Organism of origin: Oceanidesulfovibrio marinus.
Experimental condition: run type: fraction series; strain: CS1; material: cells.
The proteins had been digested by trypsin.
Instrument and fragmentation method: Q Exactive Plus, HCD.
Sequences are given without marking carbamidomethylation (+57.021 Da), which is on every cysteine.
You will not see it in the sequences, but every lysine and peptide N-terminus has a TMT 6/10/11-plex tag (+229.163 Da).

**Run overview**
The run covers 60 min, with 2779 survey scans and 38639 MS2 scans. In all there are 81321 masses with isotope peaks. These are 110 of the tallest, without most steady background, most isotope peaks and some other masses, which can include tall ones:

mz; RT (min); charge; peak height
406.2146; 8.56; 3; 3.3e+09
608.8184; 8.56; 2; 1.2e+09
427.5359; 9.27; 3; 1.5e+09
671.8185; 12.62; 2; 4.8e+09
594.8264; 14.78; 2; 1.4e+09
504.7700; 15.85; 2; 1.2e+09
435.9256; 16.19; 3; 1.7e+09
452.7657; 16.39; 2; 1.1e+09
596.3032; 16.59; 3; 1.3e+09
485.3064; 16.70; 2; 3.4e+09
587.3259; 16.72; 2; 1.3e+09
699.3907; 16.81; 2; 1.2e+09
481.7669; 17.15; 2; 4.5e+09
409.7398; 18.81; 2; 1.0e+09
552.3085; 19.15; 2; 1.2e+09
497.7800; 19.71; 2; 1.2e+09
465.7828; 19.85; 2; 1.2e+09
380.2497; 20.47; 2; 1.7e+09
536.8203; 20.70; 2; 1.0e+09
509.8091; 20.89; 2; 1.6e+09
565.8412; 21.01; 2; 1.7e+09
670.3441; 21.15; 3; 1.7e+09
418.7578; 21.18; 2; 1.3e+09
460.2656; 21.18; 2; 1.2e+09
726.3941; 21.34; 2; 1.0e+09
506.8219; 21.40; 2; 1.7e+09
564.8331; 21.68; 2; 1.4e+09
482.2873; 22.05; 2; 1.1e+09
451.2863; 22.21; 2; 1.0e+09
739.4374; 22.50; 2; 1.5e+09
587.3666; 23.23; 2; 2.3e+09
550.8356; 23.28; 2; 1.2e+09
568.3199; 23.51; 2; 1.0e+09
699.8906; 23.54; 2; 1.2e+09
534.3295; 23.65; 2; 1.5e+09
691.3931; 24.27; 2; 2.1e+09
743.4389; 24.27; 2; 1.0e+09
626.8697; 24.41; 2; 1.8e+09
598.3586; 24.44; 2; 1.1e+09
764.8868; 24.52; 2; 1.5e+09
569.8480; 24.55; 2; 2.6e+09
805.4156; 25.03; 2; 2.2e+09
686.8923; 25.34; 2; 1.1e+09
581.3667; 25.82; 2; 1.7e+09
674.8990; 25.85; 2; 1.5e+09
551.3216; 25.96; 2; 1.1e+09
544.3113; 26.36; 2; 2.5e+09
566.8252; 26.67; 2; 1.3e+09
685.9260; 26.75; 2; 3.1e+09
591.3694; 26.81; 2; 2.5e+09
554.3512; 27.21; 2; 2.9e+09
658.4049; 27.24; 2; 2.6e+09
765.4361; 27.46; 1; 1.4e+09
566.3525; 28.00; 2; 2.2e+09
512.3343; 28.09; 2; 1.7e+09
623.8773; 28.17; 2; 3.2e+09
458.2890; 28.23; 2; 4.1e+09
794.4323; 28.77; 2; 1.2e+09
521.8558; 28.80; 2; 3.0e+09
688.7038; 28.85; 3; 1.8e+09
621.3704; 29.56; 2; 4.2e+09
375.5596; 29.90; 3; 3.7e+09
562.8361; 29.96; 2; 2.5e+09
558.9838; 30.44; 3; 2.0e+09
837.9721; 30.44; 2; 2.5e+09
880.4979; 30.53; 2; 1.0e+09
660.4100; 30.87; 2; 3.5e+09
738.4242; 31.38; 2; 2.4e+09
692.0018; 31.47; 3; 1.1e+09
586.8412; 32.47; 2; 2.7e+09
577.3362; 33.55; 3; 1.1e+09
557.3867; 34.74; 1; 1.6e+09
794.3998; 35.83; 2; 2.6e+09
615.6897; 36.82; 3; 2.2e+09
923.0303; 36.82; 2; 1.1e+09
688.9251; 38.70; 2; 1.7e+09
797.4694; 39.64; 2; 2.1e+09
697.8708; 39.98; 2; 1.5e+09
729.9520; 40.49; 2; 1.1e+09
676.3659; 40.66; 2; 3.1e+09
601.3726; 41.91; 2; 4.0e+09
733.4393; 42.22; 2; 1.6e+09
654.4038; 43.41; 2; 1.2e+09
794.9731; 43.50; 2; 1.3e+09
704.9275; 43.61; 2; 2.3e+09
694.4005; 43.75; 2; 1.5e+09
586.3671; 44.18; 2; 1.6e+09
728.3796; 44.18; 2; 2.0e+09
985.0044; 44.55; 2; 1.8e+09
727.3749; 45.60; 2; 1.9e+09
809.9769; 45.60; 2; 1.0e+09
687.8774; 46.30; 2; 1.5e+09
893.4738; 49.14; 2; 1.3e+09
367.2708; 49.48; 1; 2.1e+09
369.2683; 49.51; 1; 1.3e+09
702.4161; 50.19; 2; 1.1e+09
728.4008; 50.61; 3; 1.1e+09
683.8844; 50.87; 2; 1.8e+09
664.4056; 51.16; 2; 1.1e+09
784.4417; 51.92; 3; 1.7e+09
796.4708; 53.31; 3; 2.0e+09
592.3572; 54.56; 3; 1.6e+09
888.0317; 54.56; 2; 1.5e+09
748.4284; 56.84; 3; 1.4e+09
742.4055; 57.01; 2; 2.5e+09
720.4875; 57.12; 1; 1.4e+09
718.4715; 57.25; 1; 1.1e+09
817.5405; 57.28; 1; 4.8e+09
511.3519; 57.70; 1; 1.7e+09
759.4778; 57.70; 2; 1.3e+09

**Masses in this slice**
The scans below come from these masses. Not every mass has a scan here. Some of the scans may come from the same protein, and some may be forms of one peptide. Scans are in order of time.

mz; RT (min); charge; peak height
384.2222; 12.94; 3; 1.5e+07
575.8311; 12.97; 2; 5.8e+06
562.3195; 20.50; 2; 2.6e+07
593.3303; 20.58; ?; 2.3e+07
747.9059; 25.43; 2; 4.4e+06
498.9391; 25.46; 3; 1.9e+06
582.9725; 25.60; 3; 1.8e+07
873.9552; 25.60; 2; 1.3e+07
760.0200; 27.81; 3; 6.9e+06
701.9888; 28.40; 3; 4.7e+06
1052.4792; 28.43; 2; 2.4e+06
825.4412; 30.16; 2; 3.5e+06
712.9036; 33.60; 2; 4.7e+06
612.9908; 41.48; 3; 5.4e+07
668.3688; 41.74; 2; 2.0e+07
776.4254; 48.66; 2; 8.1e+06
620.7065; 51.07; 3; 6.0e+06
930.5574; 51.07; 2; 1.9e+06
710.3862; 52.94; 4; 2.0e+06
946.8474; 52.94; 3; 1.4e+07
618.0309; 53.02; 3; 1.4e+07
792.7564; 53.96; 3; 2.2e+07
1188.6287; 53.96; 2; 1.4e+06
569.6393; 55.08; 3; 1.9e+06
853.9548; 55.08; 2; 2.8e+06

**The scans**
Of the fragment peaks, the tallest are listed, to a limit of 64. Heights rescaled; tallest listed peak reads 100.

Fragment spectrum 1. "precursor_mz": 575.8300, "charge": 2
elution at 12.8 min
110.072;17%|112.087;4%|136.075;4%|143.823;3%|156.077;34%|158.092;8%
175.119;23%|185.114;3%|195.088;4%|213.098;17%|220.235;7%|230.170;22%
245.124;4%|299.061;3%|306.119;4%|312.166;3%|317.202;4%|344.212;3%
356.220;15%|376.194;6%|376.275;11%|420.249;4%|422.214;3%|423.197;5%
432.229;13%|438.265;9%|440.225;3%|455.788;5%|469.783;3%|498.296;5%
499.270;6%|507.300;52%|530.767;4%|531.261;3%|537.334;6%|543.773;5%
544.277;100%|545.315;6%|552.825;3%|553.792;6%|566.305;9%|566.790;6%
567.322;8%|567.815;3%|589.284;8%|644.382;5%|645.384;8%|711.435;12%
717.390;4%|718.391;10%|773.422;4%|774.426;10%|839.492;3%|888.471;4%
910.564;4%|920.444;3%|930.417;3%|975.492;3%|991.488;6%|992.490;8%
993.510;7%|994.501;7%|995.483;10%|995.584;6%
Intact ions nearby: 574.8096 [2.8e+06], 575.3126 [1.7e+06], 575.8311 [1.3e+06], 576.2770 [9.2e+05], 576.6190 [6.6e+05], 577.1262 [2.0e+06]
Candidate sequences:
  IRPDQVGH	95%
Fragment matches:
y1	156.077
y2	213.098
y3	312.166
y4	440.225
b4	711.435
b4^2	356.220
b5	839.492
b5^2	420.249
b6^2	469.783
b7	995.584
b7^2	498.296
y2-H2O	195.088
y4-H2O	422.214
y4-NH3	423.197
p-NH3^2	567.322
H immonium	110.072
R-NH3 immonium	112.087
cleaved tag	230.170

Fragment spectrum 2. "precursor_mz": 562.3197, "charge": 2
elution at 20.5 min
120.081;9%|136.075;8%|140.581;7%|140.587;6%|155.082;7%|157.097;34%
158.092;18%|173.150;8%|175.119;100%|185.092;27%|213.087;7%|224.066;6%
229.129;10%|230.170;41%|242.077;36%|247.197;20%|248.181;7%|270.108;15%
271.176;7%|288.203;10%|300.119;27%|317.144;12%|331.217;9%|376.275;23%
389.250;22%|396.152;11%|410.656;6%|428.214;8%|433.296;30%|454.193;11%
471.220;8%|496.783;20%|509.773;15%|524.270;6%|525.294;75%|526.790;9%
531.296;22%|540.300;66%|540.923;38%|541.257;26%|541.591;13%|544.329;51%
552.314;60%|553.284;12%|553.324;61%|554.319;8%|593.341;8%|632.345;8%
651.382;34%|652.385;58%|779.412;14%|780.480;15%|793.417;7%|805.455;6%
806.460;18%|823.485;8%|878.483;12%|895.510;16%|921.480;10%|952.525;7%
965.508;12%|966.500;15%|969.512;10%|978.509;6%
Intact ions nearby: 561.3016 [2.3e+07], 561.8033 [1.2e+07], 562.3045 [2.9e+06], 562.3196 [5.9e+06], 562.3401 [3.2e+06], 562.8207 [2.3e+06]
Candidate sequences:
  TAETFVAR	99%
Fragment matches:
y1	175.119
y5	593.341
y7	793.417
b1	331.217
b3	531.296
b4	632.345
b5	779.412
b6	878.483
y1-NH3	158.092
y2-NH3	229.129
F immonium	120.081
cleaved tag	230.170

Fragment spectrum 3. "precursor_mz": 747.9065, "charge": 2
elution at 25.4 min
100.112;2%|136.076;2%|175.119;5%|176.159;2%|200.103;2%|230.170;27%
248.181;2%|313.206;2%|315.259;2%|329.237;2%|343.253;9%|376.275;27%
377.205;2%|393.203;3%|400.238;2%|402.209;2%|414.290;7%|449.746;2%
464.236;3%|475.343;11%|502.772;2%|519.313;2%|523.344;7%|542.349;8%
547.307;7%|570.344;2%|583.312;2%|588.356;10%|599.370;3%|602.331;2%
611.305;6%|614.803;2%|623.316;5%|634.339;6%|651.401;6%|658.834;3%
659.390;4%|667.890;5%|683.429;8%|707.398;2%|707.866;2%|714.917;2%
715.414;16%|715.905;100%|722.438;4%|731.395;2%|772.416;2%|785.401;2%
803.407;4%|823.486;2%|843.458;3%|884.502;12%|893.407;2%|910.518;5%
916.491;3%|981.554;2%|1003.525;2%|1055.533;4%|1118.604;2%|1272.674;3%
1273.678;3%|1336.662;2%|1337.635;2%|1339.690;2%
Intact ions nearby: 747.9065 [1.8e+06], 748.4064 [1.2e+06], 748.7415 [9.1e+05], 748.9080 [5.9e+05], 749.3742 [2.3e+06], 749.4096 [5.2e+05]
Candidate sequences:
  M(+15.99)SFPQAPDK	99%
Fragment matches:
y1	376.275
y3	588.356
y4	659.390
y6	884.502
y8	1118.604
b1	377.205
b2	464.236
b3	611.305
y3-H2O	570.344
b2-CH4SO	400.238
b3-CH4SO	547.307
b5-CH4SO	772.416
b6-CH4SO	843.458
b8-CH4SO	1055.533
a3	583.312
p-CH4SO^2	715.905
cleaved tag	230.170

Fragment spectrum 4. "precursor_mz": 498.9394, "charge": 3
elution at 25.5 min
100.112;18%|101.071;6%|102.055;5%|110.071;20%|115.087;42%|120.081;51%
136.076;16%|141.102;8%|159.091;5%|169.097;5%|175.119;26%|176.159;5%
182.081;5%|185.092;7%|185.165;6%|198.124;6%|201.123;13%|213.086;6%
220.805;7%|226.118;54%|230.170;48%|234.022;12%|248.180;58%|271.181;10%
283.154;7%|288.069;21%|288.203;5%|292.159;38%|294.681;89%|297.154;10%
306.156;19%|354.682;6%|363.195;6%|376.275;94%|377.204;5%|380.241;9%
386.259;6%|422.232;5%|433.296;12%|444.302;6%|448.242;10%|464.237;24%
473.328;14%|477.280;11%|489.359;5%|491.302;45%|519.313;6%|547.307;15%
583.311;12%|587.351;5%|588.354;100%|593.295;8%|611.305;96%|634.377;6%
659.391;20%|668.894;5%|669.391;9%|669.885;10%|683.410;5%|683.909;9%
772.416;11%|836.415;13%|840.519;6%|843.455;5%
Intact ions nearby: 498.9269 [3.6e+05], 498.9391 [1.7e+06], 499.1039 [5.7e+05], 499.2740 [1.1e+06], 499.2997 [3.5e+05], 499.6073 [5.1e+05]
The same neutral mass as scan 3, at another charge and at about the same time. Recurring here: scan 3's b1, b2, b3, y1, y3 and y4.
Candidate sequences:
  M(+15.99)SFPQAPDK	99%
Fragment matches:
y1	376.275
y2	491.302
y3	588.354
y3^2	294.681
y4	659.391
b1	377.204
b2	464.237
b3	611.305
b5	836.415
b3-CH4SO	547.307
b3-H2O	593.295
b5-CH4SO	772.416
b6-CH4SO	843.455
a3	583.311
AP-CO internal	141.102
AP internal	169.097
PD-CO internal	185.092
PQ-CO internal	198.124
PD internal	213.086
PQ internal	226.118
PQA internal	297.154
Q immonium	101.071
F immonium	120.081
cleaved tag	230.170

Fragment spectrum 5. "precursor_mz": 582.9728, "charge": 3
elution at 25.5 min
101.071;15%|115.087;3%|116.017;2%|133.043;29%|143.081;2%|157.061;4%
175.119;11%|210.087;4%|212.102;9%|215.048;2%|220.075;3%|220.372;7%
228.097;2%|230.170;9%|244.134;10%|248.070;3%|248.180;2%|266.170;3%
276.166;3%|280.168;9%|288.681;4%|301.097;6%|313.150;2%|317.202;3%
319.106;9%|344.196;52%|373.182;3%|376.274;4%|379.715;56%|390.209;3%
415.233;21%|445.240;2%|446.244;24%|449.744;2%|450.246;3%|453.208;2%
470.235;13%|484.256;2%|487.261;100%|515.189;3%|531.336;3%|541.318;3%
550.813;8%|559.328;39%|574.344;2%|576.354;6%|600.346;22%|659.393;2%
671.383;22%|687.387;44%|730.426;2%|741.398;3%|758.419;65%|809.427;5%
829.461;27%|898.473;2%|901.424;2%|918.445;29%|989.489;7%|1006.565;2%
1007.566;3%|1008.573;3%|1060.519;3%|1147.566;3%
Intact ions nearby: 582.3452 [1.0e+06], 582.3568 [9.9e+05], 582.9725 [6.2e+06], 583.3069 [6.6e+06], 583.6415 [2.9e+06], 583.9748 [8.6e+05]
Candidate sequences:
  SEIQAACSAIPNTR	99%
Fragment matches:
y1	175.119
y2	276.166
y3	390.209
y4	487.261
y4^2	244.134
y5	600.346
y6	671.383
y7^2	379.715
y8	918.445
y10	1060.519
b1	317.202
b2	446.244
b3	559.328
b4	687.387
b5	758.419
b6	829.461
b7	989.489
b9	1147.566
y3-NH3	373.182
y4-NH3	470.235
y8-NH3	901.424
b3-H2O	541.318
b5-NH3	741.398
a3	531.336
a4	659.393
a5	730.426
AA-CO internal	115.087
AA internal	143.081
PN internal	212.102
CS-CO internal	220.075
CS internal	248.070
ACS-H2O internal	301.097
PNT internal	313.150
ACS internal	319.106
Q immonium	101.071
C(cam) immonium	133.043
cleaved tag	230.170

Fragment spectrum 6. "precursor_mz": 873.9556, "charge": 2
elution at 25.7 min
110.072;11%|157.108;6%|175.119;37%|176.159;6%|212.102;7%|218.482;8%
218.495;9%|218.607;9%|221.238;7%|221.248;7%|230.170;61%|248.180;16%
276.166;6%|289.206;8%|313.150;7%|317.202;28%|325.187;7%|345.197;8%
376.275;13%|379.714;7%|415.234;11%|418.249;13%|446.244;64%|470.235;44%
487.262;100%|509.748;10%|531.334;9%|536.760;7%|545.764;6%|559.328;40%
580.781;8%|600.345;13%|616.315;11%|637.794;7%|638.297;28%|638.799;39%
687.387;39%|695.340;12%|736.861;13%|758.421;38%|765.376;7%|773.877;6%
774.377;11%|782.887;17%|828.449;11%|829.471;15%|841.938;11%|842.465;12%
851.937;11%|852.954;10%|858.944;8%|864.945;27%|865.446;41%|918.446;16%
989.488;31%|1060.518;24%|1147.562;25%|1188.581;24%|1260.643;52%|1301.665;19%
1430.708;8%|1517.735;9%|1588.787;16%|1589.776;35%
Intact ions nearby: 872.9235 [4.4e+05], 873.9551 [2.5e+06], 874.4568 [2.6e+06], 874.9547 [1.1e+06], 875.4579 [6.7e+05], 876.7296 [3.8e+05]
The same neutral mass as scan 5, at another charge and at about the same time. Shared peaks include scan 5's b9, y1, y2, y4, y5, y7^2, y8 and y10.
Candidate sequences:
  SEIQAACSAIPNTR	99%
Fragment matches:
y1	175.119
y2	276.166
y4	487.262
y5	600.345
y7^2	379.714
y8	918.446
y10	1060.518
y11	1188.581
y12	1301.665
y13	1430.708
b1	317.202
b2	446.244
b3	559.328
b4	687.387
b5	758.421
b7	989.488
b9	1147.562
b10	1260.643
y1-H2O	157.108
y4-NH3	470.235
a1	289.206
a2	418.249
a3	531.334
p-H2O^2	864.945
p-NH3^2	865.446
PN internal	212.102
PNT internal	313.150
IPN internal	325.187
cleaved tag	230.170

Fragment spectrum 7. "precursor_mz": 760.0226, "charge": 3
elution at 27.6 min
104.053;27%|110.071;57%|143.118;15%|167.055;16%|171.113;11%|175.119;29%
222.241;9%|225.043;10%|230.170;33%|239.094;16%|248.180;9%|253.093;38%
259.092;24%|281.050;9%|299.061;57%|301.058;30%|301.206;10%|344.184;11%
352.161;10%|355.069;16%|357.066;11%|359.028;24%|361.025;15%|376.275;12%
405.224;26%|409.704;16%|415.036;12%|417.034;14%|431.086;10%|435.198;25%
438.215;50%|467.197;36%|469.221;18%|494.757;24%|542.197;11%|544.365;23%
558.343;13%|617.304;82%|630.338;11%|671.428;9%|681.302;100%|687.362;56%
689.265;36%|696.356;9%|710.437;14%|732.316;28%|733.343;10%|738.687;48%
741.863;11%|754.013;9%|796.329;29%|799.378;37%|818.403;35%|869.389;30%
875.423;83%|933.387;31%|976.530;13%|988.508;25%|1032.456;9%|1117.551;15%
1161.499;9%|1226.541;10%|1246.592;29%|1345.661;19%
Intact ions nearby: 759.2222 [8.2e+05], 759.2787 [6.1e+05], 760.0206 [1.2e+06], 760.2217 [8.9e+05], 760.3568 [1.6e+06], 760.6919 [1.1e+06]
Candidate sequences:
  ASAGGGGMGIEEVHDPDM(+15.99)FR	99%
Fragment matches:
y1	175.119
y3	469.221
y5	681.302
y6	796.329
y7	933.387
y7^2	467.197
y8	1032.456
y9	1161.499
b1	301.206
b6	630.338
b7	687.362
b8	818.403
b9	875.423
b10	988.508
b11	1117.551
b12	1246.592
b13	1345.661
b14^2	741.863
b15^2	799.378
y3-CH4SO	405.224
y5-CH4SO	617.304
y7-CH4SO	869.389
y7-CH4SO^2	435.198
y10-CH4SO	1226.541
p-CH4SO^3	738.687
p-H2O^3	754.013
GI-CO internal	143.118
GI internal	171.113
HD internal	253.093
EE internal	259.092
VHD internal	352.161
M immonium	104.053
H immonium	110.071
cleaved tag	230.170

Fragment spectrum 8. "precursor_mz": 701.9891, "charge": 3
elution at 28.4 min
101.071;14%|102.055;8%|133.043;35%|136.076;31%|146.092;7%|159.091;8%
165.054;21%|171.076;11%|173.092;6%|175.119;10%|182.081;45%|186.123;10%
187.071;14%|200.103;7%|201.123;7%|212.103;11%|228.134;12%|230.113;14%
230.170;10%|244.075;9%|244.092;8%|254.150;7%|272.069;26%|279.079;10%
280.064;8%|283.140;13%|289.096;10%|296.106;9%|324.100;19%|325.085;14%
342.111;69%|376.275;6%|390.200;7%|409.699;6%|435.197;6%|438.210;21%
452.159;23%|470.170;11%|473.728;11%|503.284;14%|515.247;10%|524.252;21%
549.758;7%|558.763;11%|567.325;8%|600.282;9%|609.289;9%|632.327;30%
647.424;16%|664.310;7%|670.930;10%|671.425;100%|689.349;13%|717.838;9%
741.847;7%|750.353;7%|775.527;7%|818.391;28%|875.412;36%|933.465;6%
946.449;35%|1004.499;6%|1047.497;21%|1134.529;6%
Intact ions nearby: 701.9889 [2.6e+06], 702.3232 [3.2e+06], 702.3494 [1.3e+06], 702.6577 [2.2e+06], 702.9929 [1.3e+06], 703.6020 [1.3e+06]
Candidate sequences:
  CLEGEGATSTQATVQCY	99%
Fragment matches:
y1	182.081
y2	342.111
y3	470.170
b1	390.200
b2	503.284
b3	632.327
b4	689.349
b5	818.391
b6	875.412
b7	946.449
b8	1047.497
b9	1134.529
y2-H2O	324.100
y3-H2O	452.159
GAT-H2O internal	212.103
GAT internal	230.113
GEG internal	244.092
Q immonium	101.071
E immonium	102.055
C(cam) immonium	133.043
Y immonium	136.076
cleaved tag	230.170

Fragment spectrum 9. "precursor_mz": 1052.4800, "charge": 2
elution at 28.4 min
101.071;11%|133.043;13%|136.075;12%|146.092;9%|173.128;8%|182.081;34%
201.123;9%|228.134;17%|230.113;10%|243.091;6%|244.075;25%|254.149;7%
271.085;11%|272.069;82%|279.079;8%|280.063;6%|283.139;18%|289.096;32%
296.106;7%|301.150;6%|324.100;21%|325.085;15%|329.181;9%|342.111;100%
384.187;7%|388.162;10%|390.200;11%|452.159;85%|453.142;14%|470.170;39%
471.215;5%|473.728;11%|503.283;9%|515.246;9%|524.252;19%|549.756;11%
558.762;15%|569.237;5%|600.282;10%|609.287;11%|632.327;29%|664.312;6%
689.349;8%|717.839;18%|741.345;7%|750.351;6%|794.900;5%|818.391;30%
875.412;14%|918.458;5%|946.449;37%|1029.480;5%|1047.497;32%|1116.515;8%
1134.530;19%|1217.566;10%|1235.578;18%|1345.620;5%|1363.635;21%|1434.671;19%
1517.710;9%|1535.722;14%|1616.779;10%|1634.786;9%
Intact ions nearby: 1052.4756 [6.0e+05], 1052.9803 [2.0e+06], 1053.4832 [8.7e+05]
Same neutral mass as scan 8, at another charge and at about the same time. The peaks in common include scan 8's b5, b6, b7, b8, b9, y1, y2 and y3.
Candidate sequences:
  CLEGEGATSTQATVQCY	99%
Fragment matches:
y1	182.081
y2	342.111
y3	470.170
y4	569.237
b1	390.200
b2	503.283
b3	632.327
b4	689.349
b5	818.391
b6	875.412
b7	946.449
b8	1047.497
b9	1134.530
b10	1235.578
b11	1363.635
b12	1434.671
b13	1535.722
b14	1634.786
y2-H2O	324.100
y3-H2O	452.159
y3-NH3	453.142
b8-H2O	1029.480
b9-H2O	1116.515
b10-H2O	1217.566
b11-H2O	1345.620
b13-H2O	1517.710
b14-H2O	1616.779
a7	918.458
TV-CO internal	173.128
TV internal	201.123
VQ internal	228.134
TQ internal	230.113
TQA-H2O internal	283.139
QC internal	289.096
TQA internal	301.150
TVQ internal	329.181
VQC internal	388.162
Q immonium	101.071
C(cam) immonium	133.043
Y immonium	136.075

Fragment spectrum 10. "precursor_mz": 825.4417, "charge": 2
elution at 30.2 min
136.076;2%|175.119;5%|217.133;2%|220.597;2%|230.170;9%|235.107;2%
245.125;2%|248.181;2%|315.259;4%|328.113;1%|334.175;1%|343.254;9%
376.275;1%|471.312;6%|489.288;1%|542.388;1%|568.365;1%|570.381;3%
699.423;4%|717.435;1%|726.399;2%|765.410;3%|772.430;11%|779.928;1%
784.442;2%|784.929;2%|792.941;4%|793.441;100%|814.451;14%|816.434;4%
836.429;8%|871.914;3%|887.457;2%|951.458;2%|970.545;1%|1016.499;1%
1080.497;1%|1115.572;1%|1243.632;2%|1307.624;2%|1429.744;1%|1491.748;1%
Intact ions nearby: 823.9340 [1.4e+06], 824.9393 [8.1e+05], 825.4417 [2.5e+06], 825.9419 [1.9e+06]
Candidate sequences:
  IQVEN(+0.98)GVSAM(+15.99)ISR	99%
Fragment matches:
y1	175.119
y8	836.429
y9	951.458
y10	1080.497
y12	1307.624
b1	343.254
b2	471.312
b3	570.381
b4	699.423
b5	814.451
b7	970.545
y2-NH3	245.125
y8-CH4SO	772.430
y9-CH4SO	887.457
y10-CH4SO	1016.499
y11-CH4SO	1115.572
y12-CH4SO	1243.632
a1	315.259
a3	542.388
p-CH4SO^2	793.441
p-H2O^2	816.434
cleaved tag	230.170

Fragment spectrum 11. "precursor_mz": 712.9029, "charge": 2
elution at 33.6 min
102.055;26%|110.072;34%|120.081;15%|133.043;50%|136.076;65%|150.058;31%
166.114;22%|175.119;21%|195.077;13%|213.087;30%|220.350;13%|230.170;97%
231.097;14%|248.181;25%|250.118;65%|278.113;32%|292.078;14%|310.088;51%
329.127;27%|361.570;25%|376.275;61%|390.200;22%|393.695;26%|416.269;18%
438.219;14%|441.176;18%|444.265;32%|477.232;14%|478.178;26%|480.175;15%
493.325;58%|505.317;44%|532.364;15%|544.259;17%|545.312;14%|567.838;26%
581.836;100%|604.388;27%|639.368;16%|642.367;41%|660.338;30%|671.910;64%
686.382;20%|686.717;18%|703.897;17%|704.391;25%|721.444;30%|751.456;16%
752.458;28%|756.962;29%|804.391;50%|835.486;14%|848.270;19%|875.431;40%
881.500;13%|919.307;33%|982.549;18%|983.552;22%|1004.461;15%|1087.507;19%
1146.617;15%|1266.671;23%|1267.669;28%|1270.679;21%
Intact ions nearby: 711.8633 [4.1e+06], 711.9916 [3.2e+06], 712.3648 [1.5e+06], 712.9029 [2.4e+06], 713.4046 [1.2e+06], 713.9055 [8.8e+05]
Candidate sequences:
  CSLTNKPF	40%
  other	60%
Fragment matches:
y5	835.486
b1	390.200
b2	477.232
b6^2	581.836
p-H2O^2	703.897
p-NH3^2	704.391
F immonium	120.081
C(cam) immonium	133.043
cleaved tag	230.170

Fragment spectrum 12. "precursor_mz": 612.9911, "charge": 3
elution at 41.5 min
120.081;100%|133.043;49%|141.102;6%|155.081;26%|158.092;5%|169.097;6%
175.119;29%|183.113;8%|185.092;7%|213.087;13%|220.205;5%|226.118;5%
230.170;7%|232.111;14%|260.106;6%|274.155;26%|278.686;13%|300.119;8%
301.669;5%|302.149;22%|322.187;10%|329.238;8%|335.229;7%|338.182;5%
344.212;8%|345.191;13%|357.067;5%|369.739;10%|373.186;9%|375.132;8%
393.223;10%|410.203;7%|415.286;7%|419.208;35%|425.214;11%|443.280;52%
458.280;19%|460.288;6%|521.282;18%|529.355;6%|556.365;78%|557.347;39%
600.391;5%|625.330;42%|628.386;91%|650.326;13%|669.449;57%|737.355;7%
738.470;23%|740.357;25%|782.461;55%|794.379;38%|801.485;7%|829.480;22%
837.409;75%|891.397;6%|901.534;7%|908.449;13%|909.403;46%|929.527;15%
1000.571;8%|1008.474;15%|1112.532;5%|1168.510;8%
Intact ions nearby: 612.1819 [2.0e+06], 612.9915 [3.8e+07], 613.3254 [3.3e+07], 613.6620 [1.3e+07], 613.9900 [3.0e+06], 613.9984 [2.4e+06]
Candidate sequences:
  VEVAPGFAPDSISYR	90%
Fragment matches:
y1	175.119
y2	338.182
y3	425.214
y5	625.330
y6	740.357
y7	837.409
y7^2	419.208
y8	908.449
y10	1112.532
b1	329.238
b2	458.280
b3	557.347
b4	628.386
b6	782.461
b7	929.527
b8	1000.571
y1-NH3	158.092
y7-H2O^2	410.203
a3	529.355
a4	600.391
a7	901.534
AP-CO internal	141.102
PG internal	155.081
AP internal	169.097
PD-CO internal	185.092
PD internal	213.087
APG internal	226.118
PDS internal	300.119
PGF internal	302.149
APGF internal	373.186
F immonium	120.081
cleaved tag	230.170
Probably co-isolated: NVLLCVDGSEQAFR (3+), giving y2 322.187, y3 393.223, b2 443.280, y4 521.282, b3 556.365, y5 650.326, b4 669.449, y6 737.355, y7 794.379, b5 829.480, y8 909.403, y9 1008.474, y10 1168.510

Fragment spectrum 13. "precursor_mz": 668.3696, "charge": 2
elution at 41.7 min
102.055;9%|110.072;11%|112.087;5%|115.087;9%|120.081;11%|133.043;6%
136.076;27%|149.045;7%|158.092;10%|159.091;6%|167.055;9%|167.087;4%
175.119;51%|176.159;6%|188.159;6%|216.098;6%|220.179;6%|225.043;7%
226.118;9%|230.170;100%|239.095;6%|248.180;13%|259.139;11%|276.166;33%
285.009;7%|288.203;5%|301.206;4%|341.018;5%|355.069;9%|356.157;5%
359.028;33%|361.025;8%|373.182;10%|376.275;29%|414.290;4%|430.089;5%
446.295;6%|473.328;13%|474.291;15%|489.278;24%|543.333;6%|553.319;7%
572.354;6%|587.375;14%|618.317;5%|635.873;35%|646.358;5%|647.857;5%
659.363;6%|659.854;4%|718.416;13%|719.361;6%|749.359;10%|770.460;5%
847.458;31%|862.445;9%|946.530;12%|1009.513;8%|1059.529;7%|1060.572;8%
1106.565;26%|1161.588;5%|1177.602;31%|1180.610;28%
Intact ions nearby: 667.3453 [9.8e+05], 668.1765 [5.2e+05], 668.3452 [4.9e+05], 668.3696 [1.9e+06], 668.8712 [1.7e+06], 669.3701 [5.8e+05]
Candidate sequences:
  PFLMEVNTR	99%
Fragment matches:
y1	175.119
y2	276.166
y4	489.278
y5	618.317
y6	749.359
y7	862.445
y8	1009.513
b2	474.291
b3	587.375
b4	718.416
b5	847.458
b6	946.530
b7	1060.572
y1-NH3	158.092
y2-NH3	259.139
y3-NH3	373.182
a2	446.295
p-H2O^2	659.363
p-NH3^2	659.854
E immonium	102.055
R-NH3 immonium	112.087
F immonium	120.081
cleaved tag	230.170

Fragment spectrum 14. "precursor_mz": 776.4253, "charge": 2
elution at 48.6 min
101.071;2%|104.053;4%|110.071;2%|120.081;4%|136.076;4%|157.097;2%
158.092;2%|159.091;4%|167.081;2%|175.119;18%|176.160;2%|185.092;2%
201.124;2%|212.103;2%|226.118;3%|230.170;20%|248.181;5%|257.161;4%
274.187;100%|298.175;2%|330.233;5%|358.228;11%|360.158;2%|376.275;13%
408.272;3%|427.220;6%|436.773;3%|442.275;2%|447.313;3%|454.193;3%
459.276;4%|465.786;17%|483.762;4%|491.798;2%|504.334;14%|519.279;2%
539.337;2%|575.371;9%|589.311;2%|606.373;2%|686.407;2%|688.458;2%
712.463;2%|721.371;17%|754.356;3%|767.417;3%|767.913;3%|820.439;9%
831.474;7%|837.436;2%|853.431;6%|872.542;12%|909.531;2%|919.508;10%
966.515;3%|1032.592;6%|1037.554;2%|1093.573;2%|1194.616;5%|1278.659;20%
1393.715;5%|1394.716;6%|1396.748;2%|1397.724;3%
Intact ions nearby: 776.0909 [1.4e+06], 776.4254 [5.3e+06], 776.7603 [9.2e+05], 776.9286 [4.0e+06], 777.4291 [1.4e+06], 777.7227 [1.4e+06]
Candidate sequences:
  QTFDVVLMDVR	99%
Fragment matches:
y1	175.119
y2	274.187
y7	831.474
y9	1093.573
y10	1194.616
b1	358.228
b2	459.276
b4	721.371
b5	820.439
b6	919.508
b7	1032.592
b9	1278.659
y1-NH3	158.092
y2-NH3	257.161
a1	330.233
p-H2O^2	767.417
p-NH3^2	767.913
LMD internal	360.158
Q immonium	101.071
M immonium	104.053
F immonium	120.081
cleaved tag	230.170

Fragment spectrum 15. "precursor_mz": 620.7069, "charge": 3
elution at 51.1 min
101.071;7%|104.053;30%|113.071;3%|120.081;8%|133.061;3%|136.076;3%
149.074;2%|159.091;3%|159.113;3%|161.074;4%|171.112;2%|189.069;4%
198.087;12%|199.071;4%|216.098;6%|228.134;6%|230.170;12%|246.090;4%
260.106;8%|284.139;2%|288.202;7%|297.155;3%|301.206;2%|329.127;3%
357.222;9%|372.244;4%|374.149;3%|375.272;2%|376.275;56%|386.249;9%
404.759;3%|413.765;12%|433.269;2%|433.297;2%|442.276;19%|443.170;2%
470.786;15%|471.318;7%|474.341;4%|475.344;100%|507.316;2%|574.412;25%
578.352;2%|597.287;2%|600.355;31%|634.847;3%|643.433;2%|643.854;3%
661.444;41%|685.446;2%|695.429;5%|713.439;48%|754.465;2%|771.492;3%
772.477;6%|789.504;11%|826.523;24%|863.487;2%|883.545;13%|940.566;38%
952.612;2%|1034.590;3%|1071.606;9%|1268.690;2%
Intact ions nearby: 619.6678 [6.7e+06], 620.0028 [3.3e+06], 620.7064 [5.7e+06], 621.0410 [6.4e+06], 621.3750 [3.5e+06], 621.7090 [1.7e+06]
Candidate sequences:
  AAVELLGGMQSVVK	99%
Fragment matches:
y1	376.275
y2	475.344
y3	574.412
y4	661.444
y5	789.504
y8	1034.590
b1	301.206
b2	372.244
b3	471.318
b4	600.355
b5	713.439
b6	826.523
b7	883.545
b8	940.566
b9	1071.606
y4-H2O	643.433
y5-H2O	771.492
y5-NH3	772.477
y5-H2O^2	386.249
b5-H2O	695.429
b11-H2O	1268.690
a5	685.446
GM-CO internal	161.074
AV internal	171.112
GM internal	189.069
QS-H2O internal	198.087
QS internal	216.098
LGG internal	228.134
GGM internal	246.090
MQ internal	260.106
GGMQ internal	374.149
Q immonium	101.071
M immonium	104.053
cleaved tag	230.170

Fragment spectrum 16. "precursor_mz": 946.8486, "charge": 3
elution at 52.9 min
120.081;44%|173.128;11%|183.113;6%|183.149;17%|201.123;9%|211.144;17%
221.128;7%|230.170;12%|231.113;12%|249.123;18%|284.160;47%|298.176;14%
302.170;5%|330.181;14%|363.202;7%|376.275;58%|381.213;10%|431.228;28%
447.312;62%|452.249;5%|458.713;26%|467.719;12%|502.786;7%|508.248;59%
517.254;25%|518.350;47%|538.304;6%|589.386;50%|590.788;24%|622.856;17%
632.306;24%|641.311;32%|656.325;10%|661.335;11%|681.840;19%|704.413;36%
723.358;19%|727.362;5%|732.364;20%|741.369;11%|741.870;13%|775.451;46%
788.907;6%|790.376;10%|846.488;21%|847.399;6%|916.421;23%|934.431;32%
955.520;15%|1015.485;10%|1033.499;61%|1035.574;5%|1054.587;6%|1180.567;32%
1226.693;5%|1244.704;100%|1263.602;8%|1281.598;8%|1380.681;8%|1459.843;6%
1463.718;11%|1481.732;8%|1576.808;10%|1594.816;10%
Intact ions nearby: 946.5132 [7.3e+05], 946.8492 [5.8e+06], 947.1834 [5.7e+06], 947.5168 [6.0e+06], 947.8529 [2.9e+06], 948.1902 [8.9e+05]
Candidate sequences:
  STQDEGSVFTVTLPLSTAADAAAK	99%
Fragment matches:
y1	376.275
y2	447.312
y3	518.350
y4	589.386
y5	704.413
y6	775.451
y7	846.488
y11	1244.704
y11^2	622.856
b4	661.335
b5	790.376
b6	847.399
b7	934.431
b8	1033.499
b9	1180.567
b11	1380.681
b12	1481.732
b13	1594.816
y11-H2O	1226.693
b7-H2O	916.421
b8-H2O	1015.485
b10-H2O	1263.602
b12-H2O	1463.718
b13-H2O	1576.808
TV-CO internal	173.128
TV-H2O internal	183.113
LP-CO internal	183.149
TV internal	201.123
LP internal	211.144
FT-CO internal	221.128
FT-H2O internal	231.113
FT internal	249.123
TVT-H2O internal	284.160
PLS internal	298.176
TVT internal	302.170
F immonium	120.081
cleaved tag	230.170

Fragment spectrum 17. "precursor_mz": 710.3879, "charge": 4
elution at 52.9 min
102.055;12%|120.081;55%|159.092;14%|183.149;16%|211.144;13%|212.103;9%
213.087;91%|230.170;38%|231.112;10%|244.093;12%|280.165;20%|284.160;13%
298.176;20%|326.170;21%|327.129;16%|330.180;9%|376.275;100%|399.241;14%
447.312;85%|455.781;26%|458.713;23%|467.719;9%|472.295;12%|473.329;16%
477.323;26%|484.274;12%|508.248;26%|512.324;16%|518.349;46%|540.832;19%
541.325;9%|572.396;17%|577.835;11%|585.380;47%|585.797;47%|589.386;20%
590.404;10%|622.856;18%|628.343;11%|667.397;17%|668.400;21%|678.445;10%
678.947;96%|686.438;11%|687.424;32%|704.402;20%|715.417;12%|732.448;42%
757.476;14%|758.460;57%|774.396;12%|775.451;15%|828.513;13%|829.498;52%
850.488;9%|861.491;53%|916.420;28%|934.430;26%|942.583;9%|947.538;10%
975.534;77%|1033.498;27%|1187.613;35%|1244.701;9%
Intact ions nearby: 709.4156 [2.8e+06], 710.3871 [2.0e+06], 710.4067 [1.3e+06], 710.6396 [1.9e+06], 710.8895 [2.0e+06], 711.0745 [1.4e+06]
The same neutral mass as scan 16, at another charge and at about the same time. Recurring here: that scan's b8, y1, y2, y3, y4, y6, y11 and y11^2.
Candidate sequences:
  STQDEGSVFTVTLPLSTAADAAAK	90%
Fragment matches:
y1	376.275
y2	447.312
y3	518.349
y4	589.386
y6	775.451
y8	947.538
y11	1244.701
y11^2	622.856
b7	934.430
b8	1033.498
b7-H2O	916.420
PLS-H2O internal	280.165
PLS internal	298.176
E immonium	102.055
F immonium	120.081
cleaved tag	230.170

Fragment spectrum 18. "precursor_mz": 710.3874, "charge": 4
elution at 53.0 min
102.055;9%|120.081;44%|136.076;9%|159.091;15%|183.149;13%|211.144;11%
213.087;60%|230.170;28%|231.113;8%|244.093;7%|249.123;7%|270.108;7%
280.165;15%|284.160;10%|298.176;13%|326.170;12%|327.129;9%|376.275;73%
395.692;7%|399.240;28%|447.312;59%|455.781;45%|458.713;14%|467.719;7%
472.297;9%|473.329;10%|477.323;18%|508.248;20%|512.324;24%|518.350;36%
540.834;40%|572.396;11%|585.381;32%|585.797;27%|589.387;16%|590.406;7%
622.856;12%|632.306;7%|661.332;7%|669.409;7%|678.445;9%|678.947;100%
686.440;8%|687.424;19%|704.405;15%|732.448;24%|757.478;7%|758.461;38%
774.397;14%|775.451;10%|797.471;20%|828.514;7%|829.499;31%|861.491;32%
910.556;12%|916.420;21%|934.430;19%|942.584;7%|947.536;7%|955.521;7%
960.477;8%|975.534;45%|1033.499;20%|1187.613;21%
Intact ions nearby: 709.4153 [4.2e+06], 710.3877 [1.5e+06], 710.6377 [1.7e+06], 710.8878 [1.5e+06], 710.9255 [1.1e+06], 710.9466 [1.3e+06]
The same precursor as scan 17 and at about the same time. Shared peaks include scan 17's b8, y1, y2, y3, y4, y6, y8 and y11^2.
Candidate sequences:
  STQDEGSVFTVTLPLSTAADAAAK	90%
Fragment matches:
y1	376.275
y2	447.312
y3	518.350
y4	589.387
y6	775.451
y8	947.536
y11^2	622.856
b4	661.332
b7	934.430
b8	1033.499
b7-H2O	916.420
PLS-H2O internal	280.165
PLS internal	298.176
E immonium	102.055
F immonium	120.081
cleaved tag	230.170

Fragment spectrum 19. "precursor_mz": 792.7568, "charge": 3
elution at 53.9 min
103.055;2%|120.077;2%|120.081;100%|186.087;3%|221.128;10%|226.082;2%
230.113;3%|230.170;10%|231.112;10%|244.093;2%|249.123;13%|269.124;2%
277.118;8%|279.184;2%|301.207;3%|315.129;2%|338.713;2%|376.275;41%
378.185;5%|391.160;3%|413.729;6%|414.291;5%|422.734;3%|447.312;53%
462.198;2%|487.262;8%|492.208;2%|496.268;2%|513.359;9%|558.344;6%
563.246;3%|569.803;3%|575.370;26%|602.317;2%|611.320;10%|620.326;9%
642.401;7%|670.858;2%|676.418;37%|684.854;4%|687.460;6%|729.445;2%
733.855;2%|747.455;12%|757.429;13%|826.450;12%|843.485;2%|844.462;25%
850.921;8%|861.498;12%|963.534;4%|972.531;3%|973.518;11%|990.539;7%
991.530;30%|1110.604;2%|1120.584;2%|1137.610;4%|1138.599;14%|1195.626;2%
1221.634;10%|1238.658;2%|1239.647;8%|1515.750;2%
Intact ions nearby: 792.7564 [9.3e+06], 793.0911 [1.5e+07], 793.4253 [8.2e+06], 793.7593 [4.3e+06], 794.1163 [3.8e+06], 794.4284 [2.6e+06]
Candidate sequences:
  ALVEDSFFTFENATQAK	99%
Fragment matches:
y1	376.275
y2	447.312
y3	575.370
y4	676.418
y4^2	338.713
y5	747.455
y6	861.498
y7	990.539
y8	1137.610
y9	1238.658
b1	301.207
b2	414.291
b3	513.359
b4	642.401
b5	757.429
b6	844.462
b7	991.530
b8	1138.599
b9	1239.647
b11	1515.750
y3-NH3	558.344
y5-H2O	729.445
y6-H2O	843.485
y7-H2O	972.531
y7-NH3^2	487.262
y9-NH3^2	611.320
y10-NH3^2	684.854
b6-H2O	826.450
b7-H2O	973.518
b8-H2O	1120.584
b9-H2O	1221.634
a7	963.534
a8	1110.604
NA internal	186.087
FT-CO internal	221.128
EN-H2O internal	226.082
TQ internal	230.113
FT-H2O internal	231.112
EN internal	244.093
FT internal	249.123
FE internal	277.118
ENA internal	315.129
FEN internal	391.160
FENA internal	462.198
TFEN internal	492.208
F immonium	120.081
cleaved tag	230.170

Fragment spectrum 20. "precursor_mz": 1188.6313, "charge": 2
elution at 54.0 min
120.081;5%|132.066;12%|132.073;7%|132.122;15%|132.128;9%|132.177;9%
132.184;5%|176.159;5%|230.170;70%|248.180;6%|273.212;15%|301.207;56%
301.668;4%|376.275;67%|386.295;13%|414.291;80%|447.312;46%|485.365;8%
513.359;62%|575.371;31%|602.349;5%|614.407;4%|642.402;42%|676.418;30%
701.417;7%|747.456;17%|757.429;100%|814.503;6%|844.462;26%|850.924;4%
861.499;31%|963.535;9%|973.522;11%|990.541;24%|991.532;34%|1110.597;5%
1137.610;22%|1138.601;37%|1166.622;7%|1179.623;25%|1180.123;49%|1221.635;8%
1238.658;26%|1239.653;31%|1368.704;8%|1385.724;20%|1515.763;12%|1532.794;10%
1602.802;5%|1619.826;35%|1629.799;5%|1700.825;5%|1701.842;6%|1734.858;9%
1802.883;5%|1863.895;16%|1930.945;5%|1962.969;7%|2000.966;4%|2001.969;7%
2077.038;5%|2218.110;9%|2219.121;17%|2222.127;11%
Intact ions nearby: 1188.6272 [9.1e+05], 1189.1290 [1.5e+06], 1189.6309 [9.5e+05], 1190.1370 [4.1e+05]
Same neutral mass as scan 19, at another charge and at about the same time. Recurring here: that scan's y2, y3, y4, y5, y6, y7, y8 and y9.
Candidate sequences:
  ALVEDSFFTFENATQAK	99%
Fragment matches:
y1	376.275
y2	447.312
y3	575.371
y4	676.418
y5	747.456
y6	861.499
y7	990.541
y8	1137.610
y9	1238.658
y10	1385.724
y11	1532.794
y12	1619.826
y13	1734.858
y14	1863.895
y15	1962.969
b1	301.207
b2	414.291
b3	513.359
b4	642.402
b5	757.429
b6	844.462
b7	991.532
b8	1138.601
b9	1239.653
b11	1515.763
b12	1629.799
b13	1700.825
b16	2000.966
y12-NH3	1602.802
b7-H2O	973.522
b9-H2O	1221.635
b10-H2O	1368.704
a1	273.212
a2	386.295
a3	485.365
a4	614.407
a7	963.535
a8	1110.597
p-H2O^2	1179.623
p-NH3^2	1180.123
F immonium	120.081
cleaved tag	230.170
b13 13C	1701.842
b16 13C	2001.969

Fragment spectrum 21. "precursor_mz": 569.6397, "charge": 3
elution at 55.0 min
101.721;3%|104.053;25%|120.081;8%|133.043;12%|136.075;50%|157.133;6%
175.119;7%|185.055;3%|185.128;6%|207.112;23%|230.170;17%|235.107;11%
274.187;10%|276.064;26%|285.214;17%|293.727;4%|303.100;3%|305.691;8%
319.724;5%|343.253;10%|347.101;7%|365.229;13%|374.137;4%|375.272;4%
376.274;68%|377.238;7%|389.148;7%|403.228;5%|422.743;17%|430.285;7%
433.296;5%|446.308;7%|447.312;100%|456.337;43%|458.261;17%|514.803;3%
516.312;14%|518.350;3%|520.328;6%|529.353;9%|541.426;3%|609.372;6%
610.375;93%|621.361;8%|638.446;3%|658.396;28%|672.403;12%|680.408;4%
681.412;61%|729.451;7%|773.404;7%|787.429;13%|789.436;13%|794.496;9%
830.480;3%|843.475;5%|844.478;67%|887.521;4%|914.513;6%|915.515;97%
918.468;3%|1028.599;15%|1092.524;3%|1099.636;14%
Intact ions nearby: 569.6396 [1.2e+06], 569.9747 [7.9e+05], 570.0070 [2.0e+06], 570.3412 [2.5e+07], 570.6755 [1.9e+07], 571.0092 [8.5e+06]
Candidate sequences:
  SLVEMMDGVIEVR	90%
Fragment matches:
y1	175.119
y2	274.187
y3	403.228
y4	516.312
y6	672.403
y7	787.429
y8	918.468
b2	430.285
b3	529.353
b4	658.396
b5	789.436
b8	1092.524
M immonium	104.053
cleaved tag	230.170
Probably co-isolated: LLLCDALAYAK (3+), giving y1 376.274, y2 447.312, b2 456.337, y3 610.375, y4 681.412, b4 729.451, y5 794.496, b5 844.478, b6 915.515, b7 1028.599, b8 1099.636

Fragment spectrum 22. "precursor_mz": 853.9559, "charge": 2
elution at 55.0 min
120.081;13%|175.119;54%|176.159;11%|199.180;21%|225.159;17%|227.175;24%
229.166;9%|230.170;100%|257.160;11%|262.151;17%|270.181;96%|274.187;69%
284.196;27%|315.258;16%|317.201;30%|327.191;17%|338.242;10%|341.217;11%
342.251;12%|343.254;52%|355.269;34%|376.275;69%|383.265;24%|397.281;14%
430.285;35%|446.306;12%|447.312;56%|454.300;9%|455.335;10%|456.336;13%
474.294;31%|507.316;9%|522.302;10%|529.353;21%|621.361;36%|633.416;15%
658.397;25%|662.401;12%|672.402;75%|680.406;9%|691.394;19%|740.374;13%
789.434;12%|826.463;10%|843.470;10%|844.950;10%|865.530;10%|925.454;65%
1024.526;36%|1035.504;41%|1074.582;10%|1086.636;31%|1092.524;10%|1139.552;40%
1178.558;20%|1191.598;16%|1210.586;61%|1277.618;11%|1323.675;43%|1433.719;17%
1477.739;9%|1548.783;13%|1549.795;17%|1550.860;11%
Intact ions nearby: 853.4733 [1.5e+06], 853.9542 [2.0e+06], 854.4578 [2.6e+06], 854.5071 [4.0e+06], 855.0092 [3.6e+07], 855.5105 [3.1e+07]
The same neutral mass as scan 21, at another charge and at about the same time. Shared peaks include scan 21's b2, b3, b4, b5, b8, y1, y2 and y6.
Candidate sequences:
  SLVEMMDGVIEVR	99%
Fragment matches:
y1	175.119
y2	274.187
y6	672.402
y10	1178.558
y11	1277.618
b1	317.201
b2	430.285
b3	529.353
b4	658.397
b5	789.434
b7	1035.504
b8	1092.524
b9	1191.598
b11	1433.719
y2-NH3	257.160
p-H2O^2	844.950
GVI internal	270.181
cleaved tag	230.170

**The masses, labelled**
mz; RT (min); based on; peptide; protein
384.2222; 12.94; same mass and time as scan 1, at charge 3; IRPDQVGH; DUF362 domain-containing protein (A0ABX6NIU5)
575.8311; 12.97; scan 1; IRPDQVGH; DUF362 domain-containing protein (A0ABX6NIU5)
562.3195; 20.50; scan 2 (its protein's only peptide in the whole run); TAETFVAR; prmA (rests on one peptide)
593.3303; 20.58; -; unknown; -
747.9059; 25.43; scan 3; M(+15.99)SFPQAPDK; DUF362 domain-containing protein (A0ABX6NIU5)
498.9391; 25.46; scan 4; M(+15.99)SFPQAPDK; DUF362 domain-containing protein (A0ABX6NIU5)
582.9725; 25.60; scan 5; SEIQAACSAIPNTR; DUF362 domain-containing protein (A0ABX6NIU5)
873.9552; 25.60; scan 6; SEIQAACSAIPNTR; DUF362 domain-containing protein (A0ABX6NIU5)
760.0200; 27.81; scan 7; ASAGGGGMGIEEVHDPDM(+15.99)FR; biotin carboxylase (A0A6P1ZGI6)
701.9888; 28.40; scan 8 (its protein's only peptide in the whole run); CLEGEGATSTQATVQCY; DUF1311 domain-containing protein (A0ABX6NJU2) (rests on one peptide)
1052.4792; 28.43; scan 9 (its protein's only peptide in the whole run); CLEGEGATSTQATVQCY; DUF1311 domain-containing protein (A0ABX6NJU2) (rests on one peptide)
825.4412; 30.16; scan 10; IQVEN(+0.98)GVSAM(+15.99)ISR; biotin carboxylase (A0A6P1ZGI6)
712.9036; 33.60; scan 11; CSLTNKPF (only a guess); histidine kinase (A0ABX6NF29), if the peptide is right
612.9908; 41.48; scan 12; VEVAPGFAPDSISYR; biotin carboxylase (A0A6P1ZGI6)
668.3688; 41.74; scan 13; PFLMEVNTR; biotin carboxylase (A0A6P1ZGI6)
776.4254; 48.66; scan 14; QTFDVVLMDVR; histidine kinase (A0ABX6NF29)
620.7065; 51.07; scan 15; AAVELLGGMQSVVK; DUF362 domain-containing protein (A0ABX6NIU5)
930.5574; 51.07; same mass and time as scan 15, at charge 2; AAVELLGGMQSVVK; DUF362 domain-containing protein (A0ABX6NIU5)
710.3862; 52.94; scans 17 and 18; STQDEGSVFTVTLPLSTAADAAAK; histidine kinase (A0ABX6NF29)
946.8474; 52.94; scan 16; STQDEGSVFTVTLPLSTAADAAAK; histidine kinase (A0ABX6NF29)
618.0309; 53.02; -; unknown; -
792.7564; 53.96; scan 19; ALVEDSFFTFENATQAK; histidine kinase (A0ABX6NF29)
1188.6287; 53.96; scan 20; ALVEDSFFTFENATQAK; histidine kinase (A0ABX6NF29)
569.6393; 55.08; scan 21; SLVEMMDGVIEVR; histidine kinase (A0ABX6NF29)
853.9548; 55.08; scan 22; SLVEMMDGVIEVR; histidine kinase (A0ABX6NF29)

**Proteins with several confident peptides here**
- Scans 1, 3, 4, 5, 6 and 15: 4 peptides of DUF362 domain-containing protein (E8L03_17335, A0ABX6NIU5). These scans cover residues 56-69, 80-88, 129-142 and 280-287 of its 311 residues.
- Scans 7, 10, 12 and 13: 4 peptides of biotin carboxylase (DQK91_13285, A0A6P1ZGI6). These scans cover residues 174-193, 256-270 and 309-330 of its 472 residues.
- Scans 14, 16, 17, 18, 19, 20, 21 and 22: 4 peptides of histidine kinase (E8L03_04345, A0ABX6NF29). These scans cover residues 307-323, 430-466 and 544-554 of its 631 residues. Scan 11 may belong here too.